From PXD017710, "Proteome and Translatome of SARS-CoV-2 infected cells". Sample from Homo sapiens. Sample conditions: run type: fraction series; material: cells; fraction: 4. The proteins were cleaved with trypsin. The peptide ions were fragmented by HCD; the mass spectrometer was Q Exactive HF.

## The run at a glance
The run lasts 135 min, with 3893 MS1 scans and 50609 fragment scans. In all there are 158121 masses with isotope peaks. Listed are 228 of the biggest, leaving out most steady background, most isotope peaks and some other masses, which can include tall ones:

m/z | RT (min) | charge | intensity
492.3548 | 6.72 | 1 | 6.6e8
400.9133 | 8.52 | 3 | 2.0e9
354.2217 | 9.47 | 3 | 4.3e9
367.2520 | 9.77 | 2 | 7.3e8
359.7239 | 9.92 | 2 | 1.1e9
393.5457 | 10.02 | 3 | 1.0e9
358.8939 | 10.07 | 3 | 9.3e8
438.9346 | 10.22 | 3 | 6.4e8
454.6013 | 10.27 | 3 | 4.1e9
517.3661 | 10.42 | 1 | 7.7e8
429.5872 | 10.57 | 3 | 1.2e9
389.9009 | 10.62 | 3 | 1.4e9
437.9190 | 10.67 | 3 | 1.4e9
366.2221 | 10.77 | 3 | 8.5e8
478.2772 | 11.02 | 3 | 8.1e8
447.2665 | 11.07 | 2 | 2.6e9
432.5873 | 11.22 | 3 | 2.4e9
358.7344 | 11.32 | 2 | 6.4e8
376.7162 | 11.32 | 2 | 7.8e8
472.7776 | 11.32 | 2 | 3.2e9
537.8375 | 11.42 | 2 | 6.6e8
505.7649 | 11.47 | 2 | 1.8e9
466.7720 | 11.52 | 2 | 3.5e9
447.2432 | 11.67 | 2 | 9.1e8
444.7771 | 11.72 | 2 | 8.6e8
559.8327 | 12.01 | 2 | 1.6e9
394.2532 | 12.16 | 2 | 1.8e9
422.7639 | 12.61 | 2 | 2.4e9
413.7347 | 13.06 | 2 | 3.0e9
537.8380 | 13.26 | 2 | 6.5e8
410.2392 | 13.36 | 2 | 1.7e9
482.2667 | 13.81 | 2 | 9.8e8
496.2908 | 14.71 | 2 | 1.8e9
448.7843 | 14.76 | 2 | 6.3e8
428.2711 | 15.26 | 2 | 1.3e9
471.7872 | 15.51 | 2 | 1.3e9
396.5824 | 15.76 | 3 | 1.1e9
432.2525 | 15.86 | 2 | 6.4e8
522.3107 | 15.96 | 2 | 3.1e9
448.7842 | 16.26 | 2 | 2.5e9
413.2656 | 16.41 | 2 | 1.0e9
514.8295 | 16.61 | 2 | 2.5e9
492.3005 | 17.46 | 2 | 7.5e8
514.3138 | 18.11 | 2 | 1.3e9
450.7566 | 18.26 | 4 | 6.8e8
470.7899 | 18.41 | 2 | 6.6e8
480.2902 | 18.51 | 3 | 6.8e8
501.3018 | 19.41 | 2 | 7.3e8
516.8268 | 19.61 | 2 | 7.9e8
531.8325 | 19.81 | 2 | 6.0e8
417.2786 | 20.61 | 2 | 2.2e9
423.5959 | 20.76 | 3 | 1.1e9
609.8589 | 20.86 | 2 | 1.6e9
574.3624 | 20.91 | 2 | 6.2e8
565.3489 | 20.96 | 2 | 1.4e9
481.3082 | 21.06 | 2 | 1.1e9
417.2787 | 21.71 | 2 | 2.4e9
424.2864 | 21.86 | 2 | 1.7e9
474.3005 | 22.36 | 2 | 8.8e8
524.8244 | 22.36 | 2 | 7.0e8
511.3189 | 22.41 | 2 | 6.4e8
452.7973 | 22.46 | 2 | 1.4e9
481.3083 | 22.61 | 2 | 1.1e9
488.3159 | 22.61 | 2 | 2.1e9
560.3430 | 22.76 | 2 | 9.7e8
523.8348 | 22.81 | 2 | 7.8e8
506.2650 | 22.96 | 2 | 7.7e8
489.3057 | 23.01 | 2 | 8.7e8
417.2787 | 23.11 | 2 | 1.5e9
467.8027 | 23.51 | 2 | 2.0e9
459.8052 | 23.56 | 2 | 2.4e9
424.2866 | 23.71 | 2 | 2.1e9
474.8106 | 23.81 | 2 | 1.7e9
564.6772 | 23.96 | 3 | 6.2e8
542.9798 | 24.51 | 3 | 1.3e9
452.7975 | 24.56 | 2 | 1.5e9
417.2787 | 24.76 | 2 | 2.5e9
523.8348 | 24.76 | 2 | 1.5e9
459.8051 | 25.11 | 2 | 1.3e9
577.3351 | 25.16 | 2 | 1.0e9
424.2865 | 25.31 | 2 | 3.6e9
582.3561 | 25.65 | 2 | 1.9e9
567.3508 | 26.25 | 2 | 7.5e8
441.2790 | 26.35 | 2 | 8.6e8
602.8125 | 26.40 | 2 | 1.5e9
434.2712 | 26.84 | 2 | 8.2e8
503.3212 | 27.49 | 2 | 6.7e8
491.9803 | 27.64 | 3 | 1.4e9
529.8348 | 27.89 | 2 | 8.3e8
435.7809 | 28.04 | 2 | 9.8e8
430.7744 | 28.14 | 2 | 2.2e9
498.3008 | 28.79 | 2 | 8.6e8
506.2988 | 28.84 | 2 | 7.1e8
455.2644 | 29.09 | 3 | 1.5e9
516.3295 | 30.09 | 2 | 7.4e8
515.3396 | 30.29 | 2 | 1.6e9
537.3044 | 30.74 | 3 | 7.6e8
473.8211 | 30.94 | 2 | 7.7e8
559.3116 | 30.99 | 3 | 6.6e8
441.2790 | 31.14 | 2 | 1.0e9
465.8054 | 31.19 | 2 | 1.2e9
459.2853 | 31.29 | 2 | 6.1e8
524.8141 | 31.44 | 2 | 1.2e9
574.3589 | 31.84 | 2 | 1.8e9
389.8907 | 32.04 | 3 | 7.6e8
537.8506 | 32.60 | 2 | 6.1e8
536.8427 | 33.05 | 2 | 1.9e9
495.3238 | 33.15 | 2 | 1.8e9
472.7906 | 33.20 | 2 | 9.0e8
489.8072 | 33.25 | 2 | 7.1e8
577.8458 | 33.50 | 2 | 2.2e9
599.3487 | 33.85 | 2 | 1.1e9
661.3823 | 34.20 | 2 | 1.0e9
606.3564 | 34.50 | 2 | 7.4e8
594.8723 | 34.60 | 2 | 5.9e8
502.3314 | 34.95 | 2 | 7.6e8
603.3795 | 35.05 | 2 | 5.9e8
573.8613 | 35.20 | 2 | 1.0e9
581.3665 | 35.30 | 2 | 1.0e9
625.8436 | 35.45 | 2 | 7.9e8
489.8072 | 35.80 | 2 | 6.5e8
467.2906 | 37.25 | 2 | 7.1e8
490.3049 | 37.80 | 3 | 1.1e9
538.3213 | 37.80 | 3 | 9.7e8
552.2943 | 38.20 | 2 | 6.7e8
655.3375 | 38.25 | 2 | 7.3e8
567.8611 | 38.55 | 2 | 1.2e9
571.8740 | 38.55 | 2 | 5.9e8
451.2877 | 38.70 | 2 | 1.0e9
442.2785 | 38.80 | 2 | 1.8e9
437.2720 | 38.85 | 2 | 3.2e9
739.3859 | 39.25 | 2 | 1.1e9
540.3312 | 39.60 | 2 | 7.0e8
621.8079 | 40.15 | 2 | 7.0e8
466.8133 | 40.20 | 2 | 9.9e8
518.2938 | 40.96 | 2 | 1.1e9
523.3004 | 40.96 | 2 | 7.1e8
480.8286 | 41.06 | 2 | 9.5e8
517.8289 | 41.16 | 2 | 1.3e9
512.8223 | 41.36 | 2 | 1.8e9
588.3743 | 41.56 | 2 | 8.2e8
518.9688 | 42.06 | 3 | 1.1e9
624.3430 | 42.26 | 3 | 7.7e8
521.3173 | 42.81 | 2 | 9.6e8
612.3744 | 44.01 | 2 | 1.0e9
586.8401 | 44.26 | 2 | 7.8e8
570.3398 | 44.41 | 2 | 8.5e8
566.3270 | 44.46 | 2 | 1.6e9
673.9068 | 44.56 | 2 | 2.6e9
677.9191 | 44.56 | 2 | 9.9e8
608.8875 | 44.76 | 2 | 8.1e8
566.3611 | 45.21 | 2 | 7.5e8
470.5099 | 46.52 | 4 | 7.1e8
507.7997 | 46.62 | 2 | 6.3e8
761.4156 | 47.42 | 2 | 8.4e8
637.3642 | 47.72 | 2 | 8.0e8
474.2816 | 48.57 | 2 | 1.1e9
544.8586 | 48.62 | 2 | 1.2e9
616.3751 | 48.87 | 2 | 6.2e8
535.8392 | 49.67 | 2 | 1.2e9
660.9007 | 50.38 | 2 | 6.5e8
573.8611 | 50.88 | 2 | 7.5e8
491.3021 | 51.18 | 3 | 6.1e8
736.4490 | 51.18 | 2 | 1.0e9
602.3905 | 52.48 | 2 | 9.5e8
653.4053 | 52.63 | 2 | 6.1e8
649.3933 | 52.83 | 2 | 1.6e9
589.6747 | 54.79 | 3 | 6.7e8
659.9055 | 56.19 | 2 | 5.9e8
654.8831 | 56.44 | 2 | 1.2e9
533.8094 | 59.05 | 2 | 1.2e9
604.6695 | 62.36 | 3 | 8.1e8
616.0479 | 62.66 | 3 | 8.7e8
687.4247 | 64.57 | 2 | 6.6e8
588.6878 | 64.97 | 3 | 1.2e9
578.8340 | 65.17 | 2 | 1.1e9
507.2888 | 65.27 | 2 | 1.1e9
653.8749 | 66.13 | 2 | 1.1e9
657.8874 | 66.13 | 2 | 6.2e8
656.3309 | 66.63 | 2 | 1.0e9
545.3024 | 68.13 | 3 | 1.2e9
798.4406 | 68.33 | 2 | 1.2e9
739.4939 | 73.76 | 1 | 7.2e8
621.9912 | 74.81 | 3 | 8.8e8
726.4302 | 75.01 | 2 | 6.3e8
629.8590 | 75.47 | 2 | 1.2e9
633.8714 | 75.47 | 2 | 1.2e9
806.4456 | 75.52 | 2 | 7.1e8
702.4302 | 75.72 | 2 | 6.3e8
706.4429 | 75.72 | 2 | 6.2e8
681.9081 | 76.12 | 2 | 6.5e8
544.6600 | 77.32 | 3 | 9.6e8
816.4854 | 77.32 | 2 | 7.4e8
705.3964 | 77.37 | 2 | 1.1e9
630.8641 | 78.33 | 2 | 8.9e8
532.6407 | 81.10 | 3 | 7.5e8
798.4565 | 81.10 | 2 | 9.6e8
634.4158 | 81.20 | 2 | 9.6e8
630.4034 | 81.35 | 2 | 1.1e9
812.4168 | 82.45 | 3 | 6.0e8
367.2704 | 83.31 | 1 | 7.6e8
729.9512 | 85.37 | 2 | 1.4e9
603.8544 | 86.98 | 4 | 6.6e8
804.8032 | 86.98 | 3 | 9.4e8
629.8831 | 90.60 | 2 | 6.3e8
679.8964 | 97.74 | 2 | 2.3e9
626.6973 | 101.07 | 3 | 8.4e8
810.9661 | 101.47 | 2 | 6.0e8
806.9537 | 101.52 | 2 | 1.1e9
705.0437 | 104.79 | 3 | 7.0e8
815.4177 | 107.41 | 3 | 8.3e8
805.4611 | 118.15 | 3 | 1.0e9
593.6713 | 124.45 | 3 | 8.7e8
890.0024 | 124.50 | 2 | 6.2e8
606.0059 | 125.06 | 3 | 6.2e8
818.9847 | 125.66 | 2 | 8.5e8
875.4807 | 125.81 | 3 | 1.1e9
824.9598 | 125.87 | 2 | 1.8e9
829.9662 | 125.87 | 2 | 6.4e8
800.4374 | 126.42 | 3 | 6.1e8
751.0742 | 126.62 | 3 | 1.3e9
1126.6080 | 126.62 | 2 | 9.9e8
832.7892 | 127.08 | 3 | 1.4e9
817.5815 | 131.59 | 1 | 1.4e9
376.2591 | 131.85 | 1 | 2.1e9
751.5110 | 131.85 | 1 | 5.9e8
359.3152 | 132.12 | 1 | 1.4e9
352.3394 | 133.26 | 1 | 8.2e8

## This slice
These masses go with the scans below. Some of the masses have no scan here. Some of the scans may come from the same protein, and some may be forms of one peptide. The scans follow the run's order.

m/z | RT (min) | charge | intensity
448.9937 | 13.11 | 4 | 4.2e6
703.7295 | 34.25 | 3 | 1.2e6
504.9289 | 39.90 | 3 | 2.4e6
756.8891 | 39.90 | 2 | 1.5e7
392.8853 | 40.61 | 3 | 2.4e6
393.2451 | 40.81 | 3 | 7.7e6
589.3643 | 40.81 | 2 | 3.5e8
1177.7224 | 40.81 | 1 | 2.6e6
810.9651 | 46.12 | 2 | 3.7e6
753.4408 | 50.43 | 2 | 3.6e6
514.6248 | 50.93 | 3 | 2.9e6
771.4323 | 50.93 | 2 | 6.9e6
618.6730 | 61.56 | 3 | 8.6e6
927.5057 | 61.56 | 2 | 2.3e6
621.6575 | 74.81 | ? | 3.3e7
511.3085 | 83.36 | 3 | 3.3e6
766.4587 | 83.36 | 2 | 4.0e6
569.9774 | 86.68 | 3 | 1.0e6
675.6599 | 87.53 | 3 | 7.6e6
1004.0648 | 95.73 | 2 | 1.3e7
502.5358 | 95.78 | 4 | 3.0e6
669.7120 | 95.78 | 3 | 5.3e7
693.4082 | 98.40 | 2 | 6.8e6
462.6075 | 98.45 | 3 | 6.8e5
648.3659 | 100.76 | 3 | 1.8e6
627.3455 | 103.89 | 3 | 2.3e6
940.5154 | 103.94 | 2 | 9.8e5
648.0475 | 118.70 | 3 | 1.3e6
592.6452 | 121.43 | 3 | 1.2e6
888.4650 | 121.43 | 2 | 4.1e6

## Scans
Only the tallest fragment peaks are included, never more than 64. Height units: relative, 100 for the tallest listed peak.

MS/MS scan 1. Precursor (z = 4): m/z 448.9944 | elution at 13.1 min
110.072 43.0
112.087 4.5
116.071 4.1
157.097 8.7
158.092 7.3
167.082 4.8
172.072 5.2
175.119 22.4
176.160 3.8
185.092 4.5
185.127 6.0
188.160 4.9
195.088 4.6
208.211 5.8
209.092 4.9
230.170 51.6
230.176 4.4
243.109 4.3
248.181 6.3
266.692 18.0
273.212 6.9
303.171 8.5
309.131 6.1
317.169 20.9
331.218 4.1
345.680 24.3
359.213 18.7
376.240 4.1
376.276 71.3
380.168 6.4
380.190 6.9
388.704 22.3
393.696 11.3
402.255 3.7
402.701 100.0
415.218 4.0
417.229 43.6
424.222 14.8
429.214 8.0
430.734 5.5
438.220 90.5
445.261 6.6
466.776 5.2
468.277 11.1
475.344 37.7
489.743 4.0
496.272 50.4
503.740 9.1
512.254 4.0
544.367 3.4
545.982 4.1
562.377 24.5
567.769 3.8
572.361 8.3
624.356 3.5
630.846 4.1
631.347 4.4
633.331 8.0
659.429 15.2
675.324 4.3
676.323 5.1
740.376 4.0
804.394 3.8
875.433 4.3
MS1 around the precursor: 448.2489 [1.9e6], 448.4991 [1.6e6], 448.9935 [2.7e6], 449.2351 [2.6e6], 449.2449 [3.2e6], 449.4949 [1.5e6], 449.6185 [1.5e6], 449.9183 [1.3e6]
Matched peaks: y1 376.276, y2 475.344, y3 562.377, y4 659.429, b1 359.213, b2 496.272, b3 633.331, b3++ 317.169, b4++ 345.680, b5 804.394, b5++ 402.701, b6 875.433, b6++ 438.220, b7++ 503.740, b8++ 567.769, y3-H2O 544.367, b5-H2O++ 393.696, b6-H2O++ 429.214, a1 331.218, a2 468.277, int PS-CO 157.097, int PS-H2O 167.082, int GN 172.072, int PS 185.092, int HG 195.088, int GNA 243.109, int HGN 309.131, int HGNA 380.168, H immonium 110.072, cleaved tag 230.170
Best match: [TMT6plex]-EHHGNAMQPSVK[TMT6plex]
Assignment confidence: almost certain
From: Phytanoyl-CoA hydroxylase-interacting protein-like (PHYHIPL, Q96FC7)

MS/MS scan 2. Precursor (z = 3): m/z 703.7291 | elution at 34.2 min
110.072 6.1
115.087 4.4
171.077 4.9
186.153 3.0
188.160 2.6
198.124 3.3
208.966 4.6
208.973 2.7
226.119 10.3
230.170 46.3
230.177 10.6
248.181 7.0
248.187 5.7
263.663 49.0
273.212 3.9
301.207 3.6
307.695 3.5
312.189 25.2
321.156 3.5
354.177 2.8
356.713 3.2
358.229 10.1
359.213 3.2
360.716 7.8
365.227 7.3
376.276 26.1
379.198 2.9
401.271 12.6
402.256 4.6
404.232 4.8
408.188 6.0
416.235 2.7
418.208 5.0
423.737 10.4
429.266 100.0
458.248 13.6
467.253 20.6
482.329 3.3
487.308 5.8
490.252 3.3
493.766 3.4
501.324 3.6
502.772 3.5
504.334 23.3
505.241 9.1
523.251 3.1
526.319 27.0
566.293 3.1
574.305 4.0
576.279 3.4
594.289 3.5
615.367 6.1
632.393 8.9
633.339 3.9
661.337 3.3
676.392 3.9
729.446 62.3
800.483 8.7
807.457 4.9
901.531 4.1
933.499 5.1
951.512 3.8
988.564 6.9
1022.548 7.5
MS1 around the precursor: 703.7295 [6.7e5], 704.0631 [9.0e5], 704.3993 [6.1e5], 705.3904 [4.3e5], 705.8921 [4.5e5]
Matched peaks: y1 376.276, y2 504.334, y3 632.393, y4 729.446, y4++ 365.227, y5 800.483, y6 901.531, y7 988.564, b1 301.207, b2 358.229, b3 429.266, b4 526.319, b7 807.457, b9 951.512, b10 1022.548, y2-NH3 487.308, y3-NH3 615.367, y4-NH3++ 356.713, b9-H2O 933.499, a1 273.212, a3 401.271, int PQ-CO 198.124, int PQ 226.119, int PQQ 354.177, int PPPS 379.198, int PPPSGS 523.251, cleaved tag 230.170
Best match: [TMT6plex]-AGAPPPSGSAVSTAPQQK[TMT6plex]
Assignment confidence: almost certain
From: SRSF protein kinase 2 (SRPK2, P78362)

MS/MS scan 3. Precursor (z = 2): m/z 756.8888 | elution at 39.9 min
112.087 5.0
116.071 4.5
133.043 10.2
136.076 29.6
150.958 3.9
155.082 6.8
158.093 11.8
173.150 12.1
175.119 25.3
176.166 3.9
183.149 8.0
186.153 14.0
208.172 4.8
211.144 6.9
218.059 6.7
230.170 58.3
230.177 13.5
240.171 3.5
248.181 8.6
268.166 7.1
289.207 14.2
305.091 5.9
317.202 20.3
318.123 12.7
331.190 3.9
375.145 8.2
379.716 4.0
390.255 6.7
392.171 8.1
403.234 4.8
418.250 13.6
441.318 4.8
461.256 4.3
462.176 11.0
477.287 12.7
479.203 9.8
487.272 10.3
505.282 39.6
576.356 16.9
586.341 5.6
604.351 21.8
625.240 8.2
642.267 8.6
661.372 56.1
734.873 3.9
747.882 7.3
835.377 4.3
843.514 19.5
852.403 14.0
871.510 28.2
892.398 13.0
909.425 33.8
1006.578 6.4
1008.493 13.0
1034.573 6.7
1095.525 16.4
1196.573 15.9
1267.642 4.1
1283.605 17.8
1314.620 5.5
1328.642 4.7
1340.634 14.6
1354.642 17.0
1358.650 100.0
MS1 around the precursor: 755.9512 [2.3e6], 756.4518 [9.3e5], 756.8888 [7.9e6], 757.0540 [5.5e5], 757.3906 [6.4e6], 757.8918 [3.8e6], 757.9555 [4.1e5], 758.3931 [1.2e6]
Matched peaks: y1 175.119, y3 392.171, y4 479.203, y5 642.267, y7 852.403, y8 909.425, y9 1008.493, y10 1095.525, y11 1196.573, b1 317.202, b2 418.250, b3 505.282, b4 604.351, b5 661.372, b7 871.510, b8 1034.573, y1-NH3 158.093, y2-NH3 318.123, y3-NH3 375.145, y4-NH3 462.176, y5-NH3 625.240, y7-NH3 835.377, y8-NH3 892.398, b3-H2O 487.272, b4-H2O 586.341, a1 289.207, a2 390.255, a3 477.287, a4 576.356, a7 843.514, a8 1006.578, precursor-H2O++ 747.882, int GP 155.082, int PL-CO 183.149, int PL 211.144, int GC[Carbamidomethyl] 218.059, int GPL 268.166, int SGC[Carbamidomethyl] 305.091, R-NH3 immonium 112.087, C(cam) immonium 133.043, Y immonium 136.076, cleaved tag 230.170
Best match: [TMT6plex]-STSVGPLYSGC[Carbamidomethyl]R
Assignment confidence: almost certain
From: Mucin-16 (MUC16, Q8WXI7)

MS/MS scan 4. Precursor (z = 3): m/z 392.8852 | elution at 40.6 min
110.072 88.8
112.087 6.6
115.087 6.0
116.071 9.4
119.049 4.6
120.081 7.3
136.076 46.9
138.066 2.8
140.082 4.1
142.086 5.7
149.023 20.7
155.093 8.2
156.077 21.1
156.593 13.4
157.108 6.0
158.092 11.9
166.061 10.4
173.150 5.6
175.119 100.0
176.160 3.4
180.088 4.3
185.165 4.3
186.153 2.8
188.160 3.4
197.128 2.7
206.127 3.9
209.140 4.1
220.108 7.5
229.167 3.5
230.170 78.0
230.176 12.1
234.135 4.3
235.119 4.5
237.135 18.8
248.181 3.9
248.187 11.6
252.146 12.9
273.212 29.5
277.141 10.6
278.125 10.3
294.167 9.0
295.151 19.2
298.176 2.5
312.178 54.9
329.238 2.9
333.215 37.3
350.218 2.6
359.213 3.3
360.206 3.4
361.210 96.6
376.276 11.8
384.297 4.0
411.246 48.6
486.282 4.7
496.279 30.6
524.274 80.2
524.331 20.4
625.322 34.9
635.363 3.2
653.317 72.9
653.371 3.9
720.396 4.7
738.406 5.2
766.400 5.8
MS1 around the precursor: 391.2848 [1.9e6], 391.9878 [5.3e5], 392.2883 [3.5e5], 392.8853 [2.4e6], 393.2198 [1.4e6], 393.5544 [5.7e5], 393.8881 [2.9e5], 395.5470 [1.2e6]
Matched peaks: y1 175.119, y2 312.178, y2++ 156.593, y3 411.246, y3++ 206.127, y4 524.331, y5 653.371, b1 361.210, b2 524.274, b3 653.317, b4 766.400, y1-H2O 157.108, y1-NH3 158.092, y2-H2O 294.167, y2-NH3 295.151, y5-H2O 635.363, a1 333.215, a2 496.279, a3 625.322, a4 738.406, int VH-CO 209.140, int VH 237.135, int LVH 350.218, H immonium 110.072, R-NH3 immonium 112.087, Y immonium 136.076, cleaved tag 230.170
Best match: [TMT6plex]-MYELVHR
Assignment confidence: almost certain
From: mRNA export factor GLE1 (GLE1, Q53GS7)

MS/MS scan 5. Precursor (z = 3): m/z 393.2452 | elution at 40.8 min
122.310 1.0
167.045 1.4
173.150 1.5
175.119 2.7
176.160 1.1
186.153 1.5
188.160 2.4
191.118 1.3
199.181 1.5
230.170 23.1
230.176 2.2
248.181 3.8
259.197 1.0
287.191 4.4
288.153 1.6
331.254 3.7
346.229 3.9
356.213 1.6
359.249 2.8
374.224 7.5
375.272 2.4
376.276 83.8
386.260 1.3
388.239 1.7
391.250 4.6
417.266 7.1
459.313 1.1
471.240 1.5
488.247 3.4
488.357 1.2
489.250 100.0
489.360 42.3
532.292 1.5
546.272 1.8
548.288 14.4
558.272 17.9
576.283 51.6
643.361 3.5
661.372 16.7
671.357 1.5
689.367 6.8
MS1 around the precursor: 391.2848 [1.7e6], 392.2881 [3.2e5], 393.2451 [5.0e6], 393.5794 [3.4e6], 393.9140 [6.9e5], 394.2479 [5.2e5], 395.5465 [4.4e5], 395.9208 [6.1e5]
Matched peaks: y1 376.276, y2 489.360, b1 287.191, b2 374.224, b3 489.250, b4 576.283, b5 689.367, y1-NH3 359.249, b2-H2O 356.213, b3-H2O 471.240, b4-H2O 558.272, b5-H2O 671.357, a1 259.197, a2 346.229, a4 548.288, a5 661.372, cleaved tag 230.170
Best match: [TMT6plex]-GSDSLIK[TMT6plex]
Assignment confidence: almost certain
From: Prohibitin-2 (PHB2, Q99623) (or a close relative)

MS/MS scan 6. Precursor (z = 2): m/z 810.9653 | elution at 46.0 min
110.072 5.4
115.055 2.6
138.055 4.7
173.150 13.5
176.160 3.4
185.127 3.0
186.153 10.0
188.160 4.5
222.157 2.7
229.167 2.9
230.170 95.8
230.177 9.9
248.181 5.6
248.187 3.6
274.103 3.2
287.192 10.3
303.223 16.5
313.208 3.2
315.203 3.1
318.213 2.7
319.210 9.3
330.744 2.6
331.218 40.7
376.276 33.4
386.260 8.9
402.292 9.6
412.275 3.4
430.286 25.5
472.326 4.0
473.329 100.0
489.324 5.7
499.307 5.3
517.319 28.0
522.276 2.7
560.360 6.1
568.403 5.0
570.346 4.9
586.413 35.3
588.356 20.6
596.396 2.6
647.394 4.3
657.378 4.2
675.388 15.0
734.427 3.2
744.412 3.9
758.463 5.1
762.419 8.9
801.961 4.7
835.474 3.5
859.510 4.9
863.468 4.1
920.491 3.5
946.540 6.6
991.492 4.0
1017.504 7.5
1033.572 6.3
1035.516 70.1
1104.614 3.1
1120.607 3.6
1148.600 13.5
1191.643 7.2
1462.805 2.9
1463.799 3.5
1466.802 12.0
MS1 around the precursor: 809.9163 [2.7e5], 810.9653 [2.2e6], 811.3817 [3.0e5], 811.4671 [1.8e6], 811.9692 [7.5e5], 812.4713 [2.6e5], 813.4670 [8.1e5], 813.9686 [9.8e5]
Matched peaks: y1 376.276, y2 473.329, y3 586.413, y5 758.463, y6 859.510, y7 946.540, y8 1033.572, y9 1104.614, y10 1191.643, b1 331.218, b2 430.286, b3 517.319, b4 588.356, b5 675.388, b6 762.419, b7 863.468, b8 920.491, b9 1035.516, b10 1148.600, y3-H2O 568.403, b2-H2O 412.275, b3-H2O 499.307, b4-H2O 570.346, b5-H2O 657.378, b6-H2O 744.412, b9-H2O 1017.504, a1 303.223, a2 402.292, a3 489.324, a4 560.360, a5 647.394, a6 734.427, a7 835.474, a10 1120.607, precursor-H2O++ 801.961, int TGD 274.103, cleaved tag 230.170
Best match: [TMT6plex]-TVSASSTGDLPK[TMT6plex]
Assignment confidence: almost certain
From: SRSF protein kinase 2 (SRPK2, P78362)

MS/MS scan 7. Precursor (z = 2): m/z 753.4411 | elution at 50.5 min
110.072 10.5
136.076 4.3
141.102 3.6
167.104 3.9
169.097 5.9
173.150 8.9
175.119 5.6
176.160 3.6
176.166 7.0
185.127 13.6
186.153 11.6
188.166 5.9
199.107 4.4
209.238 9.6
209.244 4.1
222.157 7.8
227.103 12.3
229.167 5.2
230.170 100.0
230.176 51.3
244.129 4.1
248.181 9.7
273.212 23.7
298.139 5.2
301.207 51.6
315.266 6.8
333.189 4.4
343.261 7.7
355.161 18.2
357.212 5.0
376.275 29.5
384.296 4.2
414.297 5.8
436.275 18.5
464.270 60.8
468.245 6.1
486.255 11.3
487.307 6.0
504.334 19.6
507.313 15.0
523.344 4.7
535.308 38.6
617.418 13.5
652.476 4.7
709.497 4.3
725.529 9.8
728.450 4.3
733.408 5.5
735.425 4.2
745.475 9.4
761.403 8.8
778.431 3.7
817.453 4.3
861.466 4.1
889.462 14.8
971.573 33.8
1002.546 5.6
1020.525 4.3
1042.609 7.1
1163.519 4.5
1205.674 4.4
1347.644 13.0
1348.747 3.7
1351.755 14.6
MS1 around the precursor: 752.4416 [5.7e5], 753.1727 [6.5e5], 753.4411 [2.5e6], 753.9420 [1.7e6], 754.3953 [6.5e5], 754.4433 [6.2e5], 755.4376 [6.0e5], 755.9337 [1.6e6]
Matched peaks: y1 376.275, y2 504.334, y3 617.418, y4 745.475, y6 971.573, y7 1042.609, y8 1205.674, b1 301.207, b2 464.270, b3 535.308, b5 761.403, b6 889.462, b7 1002.546, y2-NH3 487.307, y4-NH3 728.450, a1 273.212, a2 436.275, a3 507.313, a5 733.408, a6 861.466, int AP-CO 141.102, int AP 169.097, int PE-CO 199.107, int PE 227.103, int APE 298.139, int PEQ 355.161, int PEQL 468.245, Y immonium 136.076, cleaved tag 230.170
Best match: [TMT6plex]-AYAPEQLQK[TMT6plex]
Assignment confidence: almost certain
From: DNA polymerase alpha catalytic subunit (POLA1, P09884)

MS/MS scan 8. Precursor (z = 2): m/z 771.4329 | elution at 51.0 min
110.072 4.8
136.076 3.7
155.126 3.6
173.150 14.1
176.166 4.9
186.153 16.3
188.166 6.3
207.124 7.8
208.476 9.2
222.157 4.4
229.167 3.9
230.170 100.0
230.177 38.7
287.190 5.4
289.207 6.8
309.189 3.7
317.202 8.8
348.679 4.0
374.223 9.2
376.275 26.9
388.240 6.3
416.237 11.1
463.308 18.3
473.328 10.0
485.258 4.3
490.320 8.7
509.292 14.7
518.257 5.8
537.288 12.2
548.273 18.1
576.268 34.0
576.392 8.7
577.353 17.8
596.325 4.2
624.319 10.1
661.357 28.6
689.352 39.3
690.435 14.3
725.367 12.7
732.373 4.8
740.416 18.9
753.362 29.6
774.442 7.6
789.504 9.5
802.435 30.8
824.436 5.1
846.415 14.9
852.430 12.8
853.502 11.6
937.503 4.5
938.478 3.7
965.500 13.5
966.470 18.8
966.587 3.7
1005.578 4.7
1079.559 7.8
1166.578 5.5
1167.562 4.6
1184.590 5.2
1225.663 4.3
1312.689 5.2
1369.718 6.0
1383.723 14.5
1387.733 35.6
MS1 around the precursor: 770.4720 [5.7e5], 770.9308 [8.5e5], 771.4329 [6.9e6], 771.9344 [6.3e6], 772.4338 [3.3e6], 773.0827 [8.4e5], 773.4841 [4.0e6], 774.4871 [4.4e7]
Matched peaks: y1 376.275, y2 463.308, y3 576.392, y4 690.435, y5 789.504, y7 1005.578, y9 1225.663, b1 317.202, b2 374.223, b3 537.288, b4 624.319, b5 753.362, b6 852.430, b7 966.470, b8 1079.559, a1 289.207, a3 509.292, a4 596.325, a5 725.367, a6 824.436, a7 938.478, Y immonium 136.076, cleaved tag 230.170
Best match: [TMT6plex]-SGYSEVNLSK[TMT6plex]
Assignment confidence: almost certain
From: DNA polymerase alpha catalytic subunit (POLA1, P09884)

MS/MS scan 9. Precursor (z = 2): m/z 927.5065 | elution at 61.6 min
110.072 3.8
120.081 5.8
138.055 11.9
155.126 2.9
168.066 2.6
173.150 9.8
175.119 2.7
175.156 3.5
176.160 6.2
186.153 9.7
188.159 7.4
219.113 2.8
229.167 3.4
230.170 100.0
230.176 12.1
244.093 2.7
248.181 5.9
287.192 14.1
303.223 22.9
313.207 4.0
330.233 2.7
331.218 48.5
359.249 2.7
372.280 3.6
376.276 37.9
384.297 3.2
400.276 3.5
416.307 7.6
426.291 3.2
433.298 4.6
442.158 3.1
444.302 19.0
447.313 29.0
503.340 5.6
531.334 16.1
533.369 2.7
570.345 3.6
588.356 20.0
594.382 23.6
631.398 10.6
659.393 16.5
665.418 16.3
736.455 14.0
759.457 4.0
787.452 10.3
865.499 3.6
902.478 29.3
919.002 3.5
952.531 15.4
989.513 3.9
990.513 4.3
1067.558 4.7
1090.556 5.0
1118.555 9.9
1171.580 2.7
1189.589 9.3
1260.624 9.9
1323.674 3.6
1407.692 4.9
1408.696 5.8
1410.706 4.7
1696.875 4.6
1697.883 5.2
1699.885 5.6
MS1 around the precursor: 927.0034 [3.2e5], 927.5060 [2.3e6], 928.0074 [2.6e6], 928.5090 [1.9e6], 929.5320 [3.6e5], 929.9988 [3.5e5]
Matched peaks: y1 376.276, y2 447.313, y3 594.382, y4 665.418, y5 736.455, y6 865.499, y7 952.531, y8 1067.558, y11 1323.674, y12 1410.706, b1 331.218, b2 444.302, b3 531.334, b4 588.356, b5 659.393, b6 787.452, b7 902.478, b8 989.513, b9 1118.555, b10 1189.589, b11 1260.624, b12 1407.692, y1-NH3 359.249, b2-H2O 426.291, b4-H2O 570.345, b10-H2O 1171.580, a1 303.223, a2 416.307, a3 503.340, a5 631.398, a6 759.457, a9 1090.556, int AF 219.113, int QD 244.093, F immonium 120.081, cleaved tag 230.170, b8 isotope 990.513, b12 isotope 1408.696
Best match: [TMT6plex]-TLSGAQDSEAAFAK[TMT6plex]
Assignment confidence: almost certain
From: Telomeric repeat-binding factor 2 (TERF2, Q15554)

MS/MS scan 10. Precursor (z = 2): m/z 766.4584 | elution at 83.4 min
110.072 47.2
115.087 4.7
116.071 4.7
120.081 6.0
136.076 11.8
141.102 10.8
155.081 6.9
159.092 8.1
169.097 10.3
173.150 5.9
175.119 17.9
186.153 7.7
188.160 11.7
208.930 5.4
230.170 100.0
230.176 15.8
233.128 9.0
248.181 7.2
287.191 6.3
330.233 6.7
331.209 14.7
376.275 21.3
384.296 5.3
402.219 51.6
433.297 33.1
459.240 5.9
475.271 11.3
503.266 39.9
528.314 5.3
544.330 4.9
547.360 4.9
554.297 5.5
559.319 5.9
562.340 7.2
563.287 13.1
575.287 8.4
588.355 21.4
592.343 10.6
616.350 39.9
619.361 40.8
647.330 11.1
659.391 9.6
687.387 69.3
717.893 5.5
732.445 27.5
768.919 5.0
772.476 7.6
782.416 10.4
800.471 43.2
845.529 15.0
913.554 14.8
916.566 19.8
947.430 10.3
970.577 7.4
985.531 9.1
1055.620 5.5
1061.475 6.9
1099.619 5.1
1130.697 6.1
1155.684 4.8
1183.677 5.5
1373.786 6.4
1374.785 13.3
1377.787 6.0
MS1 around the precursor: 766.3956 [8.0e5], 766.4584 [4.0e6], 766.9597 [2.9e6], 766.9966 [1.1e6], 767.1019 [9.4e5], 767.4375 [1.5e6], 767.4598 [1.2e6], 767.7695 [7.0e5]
Matched peaks: y1 376.275, y2 433.297, y3 562.340, y4 619.361, y5 732.445, y6 845.529, y7 916.566, y9 1130.697, b1 287.191, b2 402.219, b3 503.266, b4 616.350, b5 687.387, b6 800.471, b7 913.554, b8 970.577, b9 1099.619, y3-H2O 544.330, a3 475.271, a4 588.355, a5 659.391, a6 772.476, cleaved tag 230.170
Best match: [TMT6plex]-GDTIALLGEGK[TMT6plex]
Assignment confidence: almost certain
From: Metastasis-associated in colon cancer protein 1 (MACC1, Q6ZN28)

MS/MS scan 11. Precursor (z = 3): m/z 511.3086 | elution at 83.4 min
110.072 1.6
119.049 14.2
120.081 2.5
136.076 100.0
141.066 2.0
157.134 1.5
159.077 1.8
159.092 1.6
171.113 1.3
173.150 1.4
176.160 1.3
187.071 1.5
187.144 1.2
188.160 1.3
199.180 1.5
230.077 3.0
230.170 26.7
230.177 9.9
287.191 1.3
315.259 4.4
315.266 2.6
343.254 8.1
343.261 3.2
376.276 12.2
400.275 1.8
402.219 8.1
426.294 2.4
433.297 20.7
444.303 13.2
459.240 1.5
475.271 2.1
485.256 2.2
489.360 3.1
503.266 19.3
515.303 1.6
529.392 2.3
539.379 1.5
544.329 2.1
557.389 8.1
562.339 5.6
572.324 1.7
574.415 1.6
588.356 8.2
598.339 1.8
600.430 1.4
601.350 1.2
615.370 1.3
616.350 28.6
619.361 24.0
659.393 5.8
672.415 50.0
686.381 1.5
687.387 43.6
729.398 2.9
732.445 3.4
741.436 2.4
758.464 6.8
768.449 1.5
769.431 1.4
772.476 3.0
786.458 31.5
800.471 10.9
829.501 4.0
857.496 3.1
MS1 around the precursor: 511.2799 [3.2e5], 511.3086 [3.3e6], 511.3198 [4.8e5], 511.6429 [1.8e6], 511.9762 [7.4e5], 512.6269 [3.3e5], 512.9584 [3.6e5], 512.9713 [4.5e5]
The same neutral mass as scan 10, at another charge and at about the same time. The peaks in common include that scan's b4, b5, b6, y1, y2, y3, y4 and y5.
Matched peaks: y1 376.276, y2 433.297, y3 562.339, y4 619.361, y5 732.445, b1 287.191, b2 402.219, b3 503.266, b4 616.350, b5 687.387, b6 800.471, y3-H2O 544.329, y4-H2O 601.350, b3-H2O 485.256, b4-H2O 598.339, a3 475.271, a4 588.356, a5 659.393, a6 772.476, cleaved tag 230.170
Best match: [TMT6plex]-GDTIALLGEGK[TMT6plex]
Assignment confidence: almost certain
From: Metastasis-associated in colon cancer protein 1 (MACC1, Q6ZN28)

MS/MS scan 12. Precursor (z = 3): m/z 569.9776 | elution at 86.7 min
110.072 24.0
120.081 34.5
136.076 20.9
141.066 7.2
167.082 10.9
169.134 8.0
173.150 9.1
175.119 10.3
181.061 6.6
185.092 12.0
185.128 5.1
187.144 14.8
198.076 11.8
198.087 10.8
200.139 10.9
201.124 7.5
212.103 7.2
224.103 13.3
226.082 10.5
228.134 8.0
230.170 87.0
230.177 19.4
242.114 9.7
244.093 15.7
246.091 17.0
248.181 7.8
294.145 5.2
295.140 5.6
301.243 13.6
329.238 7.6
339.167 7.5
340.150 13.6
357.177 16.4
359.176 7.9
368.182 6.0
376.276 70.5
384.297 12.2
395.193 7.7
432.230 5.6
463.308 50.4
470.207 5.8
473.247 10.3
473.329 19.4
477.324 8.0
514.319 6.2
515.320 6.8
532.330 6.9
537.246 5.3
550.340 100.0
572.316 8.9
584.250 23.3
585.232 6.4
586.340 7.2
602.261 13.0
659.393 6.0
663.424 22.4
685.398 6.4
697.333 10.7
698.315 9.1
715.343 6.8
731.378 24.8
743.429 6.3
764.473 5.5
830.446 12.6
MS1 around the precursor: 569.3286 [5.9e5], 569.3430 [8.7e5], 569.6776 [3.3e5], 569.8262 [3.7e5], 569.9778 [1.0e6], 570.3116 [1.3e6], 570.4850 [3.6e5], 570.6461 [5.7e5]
Matched peaks: y1 376.276, y2 463.308, y3 550.340, y4 663.424, y5 764.473, b2 244.093, b3 357.177, b5 602.261, b6 715.343, y3-H2O 532.330, b2-H2O 226.082, b3-H2O 339.167, b3-NH3 340.150, b4-H2O 470.207, b5-H2O 584.250, b5-NH3 585.232, b6-H2O 697.333, b6-NH3 698.315, int IA 185.128, int NI-CO 200.139, int LS 201.124, int NI 228.134, int MN 246.091, int LMN 359.176, cleaved tag 230.170
Best match: QDLMNIAGTTLSSK[TMT6plex]
Assignment confidence: almost certain
From: T-complex protein 1 subunit beta (CCT2, P78371)

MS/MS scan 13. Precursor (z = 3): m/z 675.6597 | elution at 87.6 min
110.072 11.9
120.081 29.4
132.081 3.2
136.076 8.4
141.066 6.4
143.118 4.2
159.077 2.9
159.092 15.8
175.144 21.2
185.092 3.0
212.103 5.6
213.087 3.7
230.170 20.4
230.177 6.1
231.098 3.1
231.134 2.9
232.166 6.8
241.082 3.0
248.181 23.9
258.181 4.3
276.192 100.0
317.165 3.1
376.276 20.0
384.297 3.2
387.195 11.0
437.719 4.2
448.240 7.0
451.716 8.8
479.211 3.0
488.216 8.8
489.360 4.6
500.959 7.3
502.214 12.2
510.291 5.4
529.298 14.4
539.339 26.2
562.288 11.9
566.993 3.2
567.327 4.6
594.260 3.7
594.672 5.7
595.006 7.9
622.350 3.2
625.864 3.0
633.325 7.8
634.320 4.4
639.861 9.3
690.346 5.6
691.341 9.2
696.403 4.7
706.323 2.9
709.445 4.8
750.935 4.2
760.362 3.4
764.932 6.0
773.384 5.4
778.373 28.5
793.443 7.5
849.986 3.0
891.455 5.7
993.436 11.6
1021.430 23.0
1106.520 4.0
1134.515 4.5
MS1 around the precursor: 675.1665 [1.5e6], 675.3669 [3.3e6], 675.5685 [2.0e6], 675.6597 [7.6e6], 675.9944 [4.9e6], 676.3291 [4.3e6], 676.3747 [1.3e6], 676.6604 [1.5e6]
Matched peaks: none
Best match: unidentified

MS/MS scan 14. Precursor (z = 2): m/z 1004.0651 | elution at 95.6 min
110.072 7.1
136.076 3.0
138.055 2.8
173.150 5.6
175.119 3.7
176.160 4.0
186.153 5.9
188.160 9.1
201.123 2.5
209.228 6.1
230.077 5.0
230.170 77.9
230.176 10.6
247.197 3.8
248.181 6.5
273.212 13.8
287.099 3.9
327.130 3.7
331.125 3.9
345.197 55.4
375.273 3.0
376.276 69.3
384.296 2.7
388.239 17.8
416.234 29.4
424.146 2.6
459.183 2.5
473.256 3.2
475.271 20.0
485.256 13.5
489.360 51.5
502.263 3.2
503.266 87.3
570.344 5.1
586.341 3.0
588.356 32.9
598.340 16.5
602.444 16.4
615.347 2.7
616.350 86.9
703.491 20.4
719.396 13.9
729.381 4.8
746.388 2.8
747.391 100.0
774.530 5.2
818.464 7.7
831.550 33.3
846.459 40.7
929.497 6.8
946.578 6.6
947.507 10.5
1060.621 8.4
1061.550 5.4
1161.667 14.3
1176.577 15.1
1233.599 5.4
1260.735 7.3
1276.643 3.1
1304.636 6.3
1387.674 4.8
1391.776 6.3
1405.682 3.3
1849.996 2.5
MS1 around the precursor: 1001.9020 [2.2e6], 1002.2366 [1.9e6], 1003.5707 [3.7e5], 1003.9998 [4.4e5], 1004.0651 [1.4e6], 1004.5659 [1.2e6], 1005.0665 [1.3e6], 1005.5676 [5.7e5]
Matched peaks: y1 376.276, y2 489.360, y3 602.444, y4 703.491, y5 774.530, y6 831.550, y7 946.578, y8 1060.621, y9 1161.667, y10 1260.735, y11 1391.776, b1 345.197, b2 416.234, b3 503.266, b4 616.350, b5 747.391, b6 846.459, b7 947.507, b8 1061.550, b9 1176.577, b10 1233.599, b11 1304.636, b12 1405.682, b3-H2O 485.256, b4-H2O 598.340, b5-H2O 729.381, b7-H2O 929.497, b12-H2O 1387.674, a2 388.239, a3 475.271, a4 588.356, a5 719.396, a6 818.464, a11 1276.643, int SL 201.123, int ND 230.077, int NDG 287.099, int TND 331.125, cleaved tag 230.170
Best match: [TMT6plex]-DASLMVTNDGATILK[TMT6plex]
Assignment confidence: almost certain
From: T-complex protein 1 subunit beta (CCT2, P78371)

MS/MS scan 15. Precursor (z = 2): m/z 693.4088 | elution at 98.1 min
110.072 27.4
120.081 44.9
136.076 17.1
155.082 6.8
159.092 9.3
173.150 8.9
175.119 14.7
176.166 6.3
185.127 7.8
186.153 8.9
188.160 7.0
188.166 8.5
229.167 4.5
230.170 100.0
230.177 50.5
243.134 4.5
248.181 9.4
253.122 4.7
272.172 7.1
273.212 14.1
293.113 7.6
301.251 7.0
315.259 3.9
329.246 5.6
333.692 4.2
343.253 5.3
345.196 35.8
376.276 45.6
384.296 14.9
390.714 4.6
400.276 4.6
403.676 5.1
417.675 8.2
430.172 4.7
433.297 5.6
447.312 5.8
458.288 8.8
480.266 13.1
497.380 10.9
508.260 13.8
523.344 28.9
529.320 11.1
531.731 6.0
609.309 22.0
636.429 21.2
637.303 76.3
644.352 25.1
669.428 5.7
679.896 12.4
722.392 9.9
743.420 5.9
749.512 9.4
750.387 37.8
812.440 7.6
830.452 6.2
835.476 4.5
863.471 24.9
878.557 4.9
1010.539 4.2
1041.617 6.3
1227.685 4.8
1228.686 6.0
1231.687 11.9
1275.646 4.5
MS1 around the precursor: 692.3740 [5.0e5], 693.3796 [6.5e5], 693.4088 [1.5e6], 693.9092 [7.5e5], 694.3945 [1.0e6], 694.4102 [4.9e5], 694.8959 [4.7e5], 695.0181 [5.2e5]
Matched peaks: y1 376.276, y2 523.344, y3 636.429, y4 749.512, y5 878.557, y6 1041.617, b1 345.196, b2 508.260, b3 637.303, b4 750.387, b5 863.471, b6 1010.539, a2 480.266, a3 609.309, a4 722.392, a5 835.476, int EI 243.134, int YE 293.113, F immonium 120.081, Y immonium 136.076, cleaved tag 230.170
Best match: [TMT6plex]-DYEILFK[TMT6plex]
Assignment confidence: almost certain
From: Gamma-glutamyl hydrolase (GGH, Q92820)

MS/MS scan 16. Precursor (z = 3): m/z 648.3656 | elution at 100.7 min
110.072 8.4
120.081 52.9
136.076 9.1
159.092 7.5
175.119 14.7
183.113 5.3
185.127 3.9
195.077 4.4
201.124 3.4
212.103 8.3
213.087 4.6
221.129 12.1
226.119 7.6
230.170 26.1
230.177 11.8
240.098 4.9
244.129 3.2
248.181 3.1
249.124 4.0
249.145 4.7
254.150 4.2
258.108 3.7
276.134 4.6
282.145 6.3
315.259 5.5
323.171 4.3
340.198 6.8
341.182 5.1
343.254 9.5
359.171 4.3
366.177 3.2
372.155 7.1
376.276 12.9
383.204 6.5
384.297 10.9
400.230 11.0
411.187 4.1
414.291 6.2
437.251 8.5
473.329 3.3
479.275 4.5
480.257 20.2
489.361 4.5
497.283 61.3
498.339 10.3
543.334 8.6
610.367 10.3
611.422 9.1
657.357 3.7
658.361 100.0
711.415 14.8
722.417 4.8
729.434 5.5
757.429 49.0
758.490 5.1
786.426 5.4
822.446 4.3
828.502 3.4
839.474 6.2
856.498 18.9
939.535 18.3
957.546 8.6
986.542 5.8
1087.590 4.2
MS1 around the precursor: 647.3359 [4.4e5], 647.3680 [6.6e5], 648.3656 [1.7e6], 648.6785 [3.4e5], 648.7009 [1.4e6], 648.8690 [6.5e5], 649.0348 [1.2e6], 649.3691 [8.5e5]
Matched peaks: y1 175.119, y3 400.230, y4 497.283, y4++ 249.145, y5 610.367, y6 711.415, y7 839.474, y8 986.542, y9 1087.590, b1 343.254, b2 414.291, b3 543.334, b4 658.361, b5 757.429, b6 856.498, b7 957.546, y3-NH3 383.204, y4-H2O 479.275, y4-NH3 480.257, y7-NH3 822.446, b7-H2O 939.535, a1 315.259, a5 729.434, a6 828.502, int VT-H2O 183.113, int VT 201.124, int TF-CO 221.129, int PQ 226.119, int TF 249.124, int FQ 276.134, int PPQ 323.171, F immonium 120.081, cleaved tag 230.170
Best match: [TMT6plex]-LAEDVVTFQTLPPQR
Assignment confidence: almost certain
From: Exportin-5 (XPO5, Q9HAV4)

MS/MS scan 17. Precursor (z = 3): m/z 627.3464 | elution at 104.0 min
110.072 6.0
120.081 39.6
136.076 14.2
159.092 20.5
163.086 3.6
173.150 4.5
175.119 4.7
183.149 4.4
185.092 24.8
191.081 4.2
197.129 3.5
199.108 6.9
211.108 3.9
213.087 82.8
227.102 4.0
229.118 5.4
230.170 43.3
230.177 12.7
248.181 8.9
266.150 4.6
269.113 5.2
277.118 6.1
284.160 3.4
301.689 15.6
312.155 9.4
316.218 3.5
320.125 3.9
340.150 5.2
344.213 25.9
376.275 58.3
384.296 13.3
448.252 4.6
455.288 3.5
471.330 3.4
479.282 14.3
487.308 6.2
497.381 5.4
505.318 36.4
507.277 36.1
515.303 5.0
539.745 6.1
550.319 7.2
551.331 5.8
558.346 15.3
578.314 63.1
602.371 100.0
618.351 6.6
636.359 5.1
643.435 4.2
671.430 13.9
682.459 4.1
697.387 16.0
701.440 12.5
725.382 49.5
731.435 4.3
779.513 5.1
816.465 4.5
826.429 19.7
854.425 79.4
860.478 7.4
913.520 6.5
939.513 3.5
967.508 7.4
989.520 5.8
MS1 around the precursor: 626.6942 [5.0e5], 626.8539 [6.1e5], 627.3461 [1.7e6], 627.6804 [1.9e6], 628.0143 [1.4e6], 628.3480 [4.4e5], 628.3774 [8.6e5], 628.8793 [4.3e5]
Matched peaks: y1 376.275, y2 505.318, y3 602.371, y3++ 301.689, y4 701.440, y5 816.465, y6 913.520, b1 344.213, b2 507.277, b3 578.314, b4 725.382, b5 854.425, b6 967.508, y2-H2O 487.308, a1 316.218, a2 479.282, a3 550.319, a4 697.387, a5 826.429, a6 939.513, int PD-CO 185.092, int VP 197.129, int PE-CO 199.108, int PD 213.087, int PE 227.102, int FE 277.118, int PDV 312.155, F immonium 120.081, Y immonium 136.076, cleaved tag 230.170
Best match: [TMT6plex]-NYAFEIPDVPEK[TMT6plex]
Assignment confidence: almost certain
From: DNA polymerase alpha catalytic subunit (POLA1, P09884)

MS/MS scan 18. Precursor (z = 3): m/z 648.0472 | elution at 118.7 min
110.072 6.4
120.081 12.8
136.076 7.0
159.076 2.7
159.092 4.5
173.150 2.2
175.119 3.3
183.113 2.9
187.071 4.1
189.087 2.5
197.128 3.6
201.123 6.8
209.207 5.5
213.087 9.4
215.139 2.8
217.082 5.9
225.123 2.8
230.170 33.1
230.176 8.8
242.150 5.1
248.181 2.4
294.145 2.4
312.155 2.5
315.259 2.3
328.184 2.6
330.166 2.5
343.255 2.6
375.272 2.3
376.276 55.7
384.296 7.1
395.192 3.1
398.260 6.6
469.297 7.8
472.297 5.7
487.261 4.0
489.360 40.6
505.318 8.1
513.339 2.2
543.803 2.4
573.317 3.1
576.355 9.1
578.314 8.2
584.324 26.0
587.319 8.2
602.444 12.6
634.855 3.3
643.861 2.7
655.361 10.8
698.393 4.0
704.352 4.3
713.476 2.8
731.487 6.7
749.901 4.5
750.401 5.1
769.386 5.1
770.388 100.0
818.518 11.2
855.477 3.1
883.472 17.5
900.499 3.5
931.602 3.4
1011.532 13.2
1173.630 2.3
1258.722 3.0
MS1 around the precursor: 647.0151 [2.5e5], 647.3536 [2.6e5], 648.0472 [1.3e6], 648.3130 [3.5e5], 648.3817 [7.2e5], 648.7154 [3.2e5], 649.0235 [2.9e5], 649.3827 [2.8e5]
Matched peaks: y1 376.276, y2 489.360, y3 602.444, y4 731.487, y5 818.518, y6 931.602, b2 398.260, b3 469.297, b4 584.324, b5 655.361, b6 770.388, b7 883.472, b8 1011.532, y4-H2O 713.476, a7 855.477, int AD-CO 159.076, int LS-H2O 183.113, int AD 187.071, int SE-CO 189.087, int LS 201.123, int SE 217.082, int LQ 242.150, int LSE-H2O 312.155, int LSE 330.166, cleaved tag 230.170
Best match: [TMT6plex]-PAADADLQLSEILK[TMT6plex]
Assignment confidence: almost certain
From: Chromodomain-helicase-DNA-binding protein 1-like (CHD1L, Q86WJ1)

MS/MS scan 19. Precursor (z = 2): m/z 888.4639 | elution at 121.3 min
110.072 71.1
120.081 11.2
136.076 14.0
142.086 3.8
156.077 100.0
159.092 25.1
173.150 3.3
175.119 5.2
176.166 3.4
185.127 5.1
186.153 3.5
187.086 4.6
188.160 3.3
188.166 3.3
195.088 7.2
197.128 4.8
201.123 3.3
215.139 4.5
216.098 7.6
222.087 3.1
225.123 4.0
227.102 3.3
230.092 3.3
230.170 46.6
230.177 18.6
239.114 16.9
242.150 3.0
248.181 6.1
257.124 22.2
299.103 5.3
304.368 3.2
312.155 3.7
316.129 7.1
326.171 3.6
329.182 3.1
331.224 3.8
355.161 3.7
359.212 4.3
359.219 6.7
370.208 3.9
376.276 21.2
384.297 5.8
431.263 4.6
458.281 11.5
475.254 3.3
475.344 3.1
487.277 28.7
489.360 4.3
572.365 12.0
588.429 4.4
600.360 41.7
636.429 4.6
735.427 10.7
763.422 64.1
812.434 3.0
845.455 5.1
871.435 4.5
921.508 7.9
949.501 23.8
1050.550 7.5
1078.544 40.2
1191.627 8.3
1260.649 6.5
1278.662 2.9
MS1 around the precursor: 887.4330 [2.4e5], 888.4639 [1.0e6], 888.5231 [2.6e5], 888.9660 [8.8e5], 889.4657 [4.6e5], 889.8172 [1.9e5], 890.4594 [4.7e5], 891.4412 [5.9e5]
Matched peaks: y1 156.077, y2 257.124, y3 370.208, b1 359.212, b2 487.277, b3 600.360, b4 763.422, b5 949.501, b6 1078.544, b7 1191.627, b8 1278.662, y2-H2O 239.114, b8-H2O 1260.649, a1 331.224, a3 572.365, a4 735.427, a5 921.508, a6 1050.550, int LT-H2O 197.128, int LS 201.123, int LT 215.139, int SQ 216.098, int QL 242.150, int WE 316.129, int LSQ 329.182, H immonium 110.072, Y immonium 136.076, W immonium 159.092, cleaved tag 230.170
Best match: [TMT6plex]-EQLYWELSQLTH
Assignment confidence: almost certain
From: Mucin-16 (MUC16, Q8WXI7)

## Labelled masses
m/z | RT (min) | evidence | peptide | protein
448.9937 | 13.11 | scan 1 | [TMT6plex]-EHHGNAMQPSVK[TMT6plex] | PHYHIPL
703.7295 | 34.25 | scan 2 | [TMT6plex]-AGAPPPSGSAVSTAPQQK[TMT6plex] | SRPK2
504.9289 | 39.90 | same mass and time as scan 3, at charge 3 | [TMT6plex]-STSVGPLYSGC[Carbamidomethyl]R | MUC16
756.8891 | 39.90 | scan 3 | [TMT6plex]-STSVGPLYSGC[Carbamidomethyl]R | MUC16
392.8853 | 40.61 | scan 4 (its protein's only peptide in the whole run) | [TMT6plex]-MYELVHR | GLE1 (rests on one peptide)
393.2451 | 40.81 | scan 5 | [TMT6plex]-GSDSLIK[TMT6plex] | PHB2 (or a close relative)
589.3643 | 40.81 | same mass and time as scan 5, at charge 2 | [TMT6plex]-GSDSLIK[TMT6plex] | PHB2 (or a close relative)
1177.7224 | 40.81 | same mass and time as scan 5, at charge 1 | [TMT6plex]-GSDSLIK[TMT6plex] | PHB2 (or a close relative)
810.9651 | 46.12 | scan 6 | [TMT6plex]-TVSASSTGDLPK[TMT6plex] | SRPK2
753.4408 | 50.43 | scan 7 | [TMT6plex]-AYAPEQLQK[TMT6plex] | POLA1
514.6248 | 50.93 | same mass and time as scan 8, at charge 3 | [TMT6plex]-SGYSEVNLSK[TMT6plex] | POLA1
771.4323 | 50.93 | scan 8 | [TMT6plex]-SGYSEVNLSK[TMT6plex] | POLA1
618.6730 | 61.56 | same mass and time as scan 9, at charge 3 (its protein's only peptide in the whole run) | [TMT6plex]-TLSGAQDSEAAFAK[TMT6plex] | TERF2 (rests on one peptide)
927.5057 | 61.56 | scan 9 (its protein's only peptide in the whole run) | [TMT6plex]-TLSGAQDSEAAFAK[TMT6plex] | TERF2 (rests on one peptide)
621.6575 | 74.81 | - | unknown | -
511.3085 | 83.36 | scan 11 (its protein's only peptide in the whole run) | [TMT6plex]-GDTIALLGEGK[TMT6plex] | MACC1 (rests on one peptide)
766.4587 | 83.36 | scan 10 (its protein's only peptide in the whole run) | [TMT6plex]-GDTIALLGEGK[TMT6plex] | MACC1 (rests on one peptide)
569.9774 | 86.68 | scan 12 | QDLMNIAGTTLSSK[TMT6plex] | CCT2
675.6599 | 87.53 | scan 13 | unknown | -
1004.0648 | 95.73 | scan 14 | [TMT6plex]-DASLMVTNDGATILK[TMT6plex] | CCT2
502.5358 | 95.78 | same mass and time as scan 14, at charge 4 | [TMT6plex]-DASLMVTNDGATILK[TMT6plex] | CCT2
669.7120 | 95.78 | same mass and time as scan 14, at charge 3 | [TMT6plex]-DASLMVTNDGATILK[TMT6plex] | CCT2
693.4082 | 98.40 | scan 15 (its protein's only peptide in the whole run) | [TMT6plex]-DYEILFK[TMT6plex] | GGH (rests on one peptide)
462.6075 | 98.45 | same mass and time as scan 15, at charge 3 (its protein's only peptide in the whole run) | [TMT6plex]-DYEILFK[TMT6plex] | GGH (rests on one peptide)
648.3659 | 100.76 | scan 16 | [TMT6plex]-LAEDVVTFQTLPPQR | XPO5
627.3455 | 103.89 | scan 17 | [TMT6plex]-NYAFEIPDVPEK[TMT6plex] | POLA1
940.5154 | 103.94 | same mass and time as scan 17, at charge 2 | [TMT6plex]-NYAFEIPDVPEK[TMT6plex] | POLA1
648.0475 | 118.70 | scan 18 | [TMT6plex]-PAADADLQLSEILK[TMT6plex] | CHD1L
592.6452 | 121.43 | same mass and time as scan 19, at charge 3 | [TMT6plex]-EQLYWELSQLTH | MUC16
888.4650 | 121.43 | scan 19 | [TMT6plex]-EQLYWELSQLTH | MUC16

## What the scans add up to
- Scans 2 and 6: 2 peptides of SRSF protein kinase 2 (SRPK2, P78362). These scans cover residues 242-259 and 492-503 of its 688 residues.
- Scans 3 and 19: 2 peptides of Mucin-16 (MUC16, Q8WXI7). These scans cover residues 12941-12952 and 13209-13220 of its 14507 residues.
- Scans 7, 8 and 17: 3 peptides of DNA polymerase alpha catalytic subunit (POLA1, P09884). These scans cover residues 438-449, 1192-1200 and 1444-1453 of its 1462 residues.
- Scans 12 and 14: 2 peptides of T-complex protein 1 subunit beta (CCT2, P78371). These scans cover residues 58-72 and 157-170 of its 535 residues.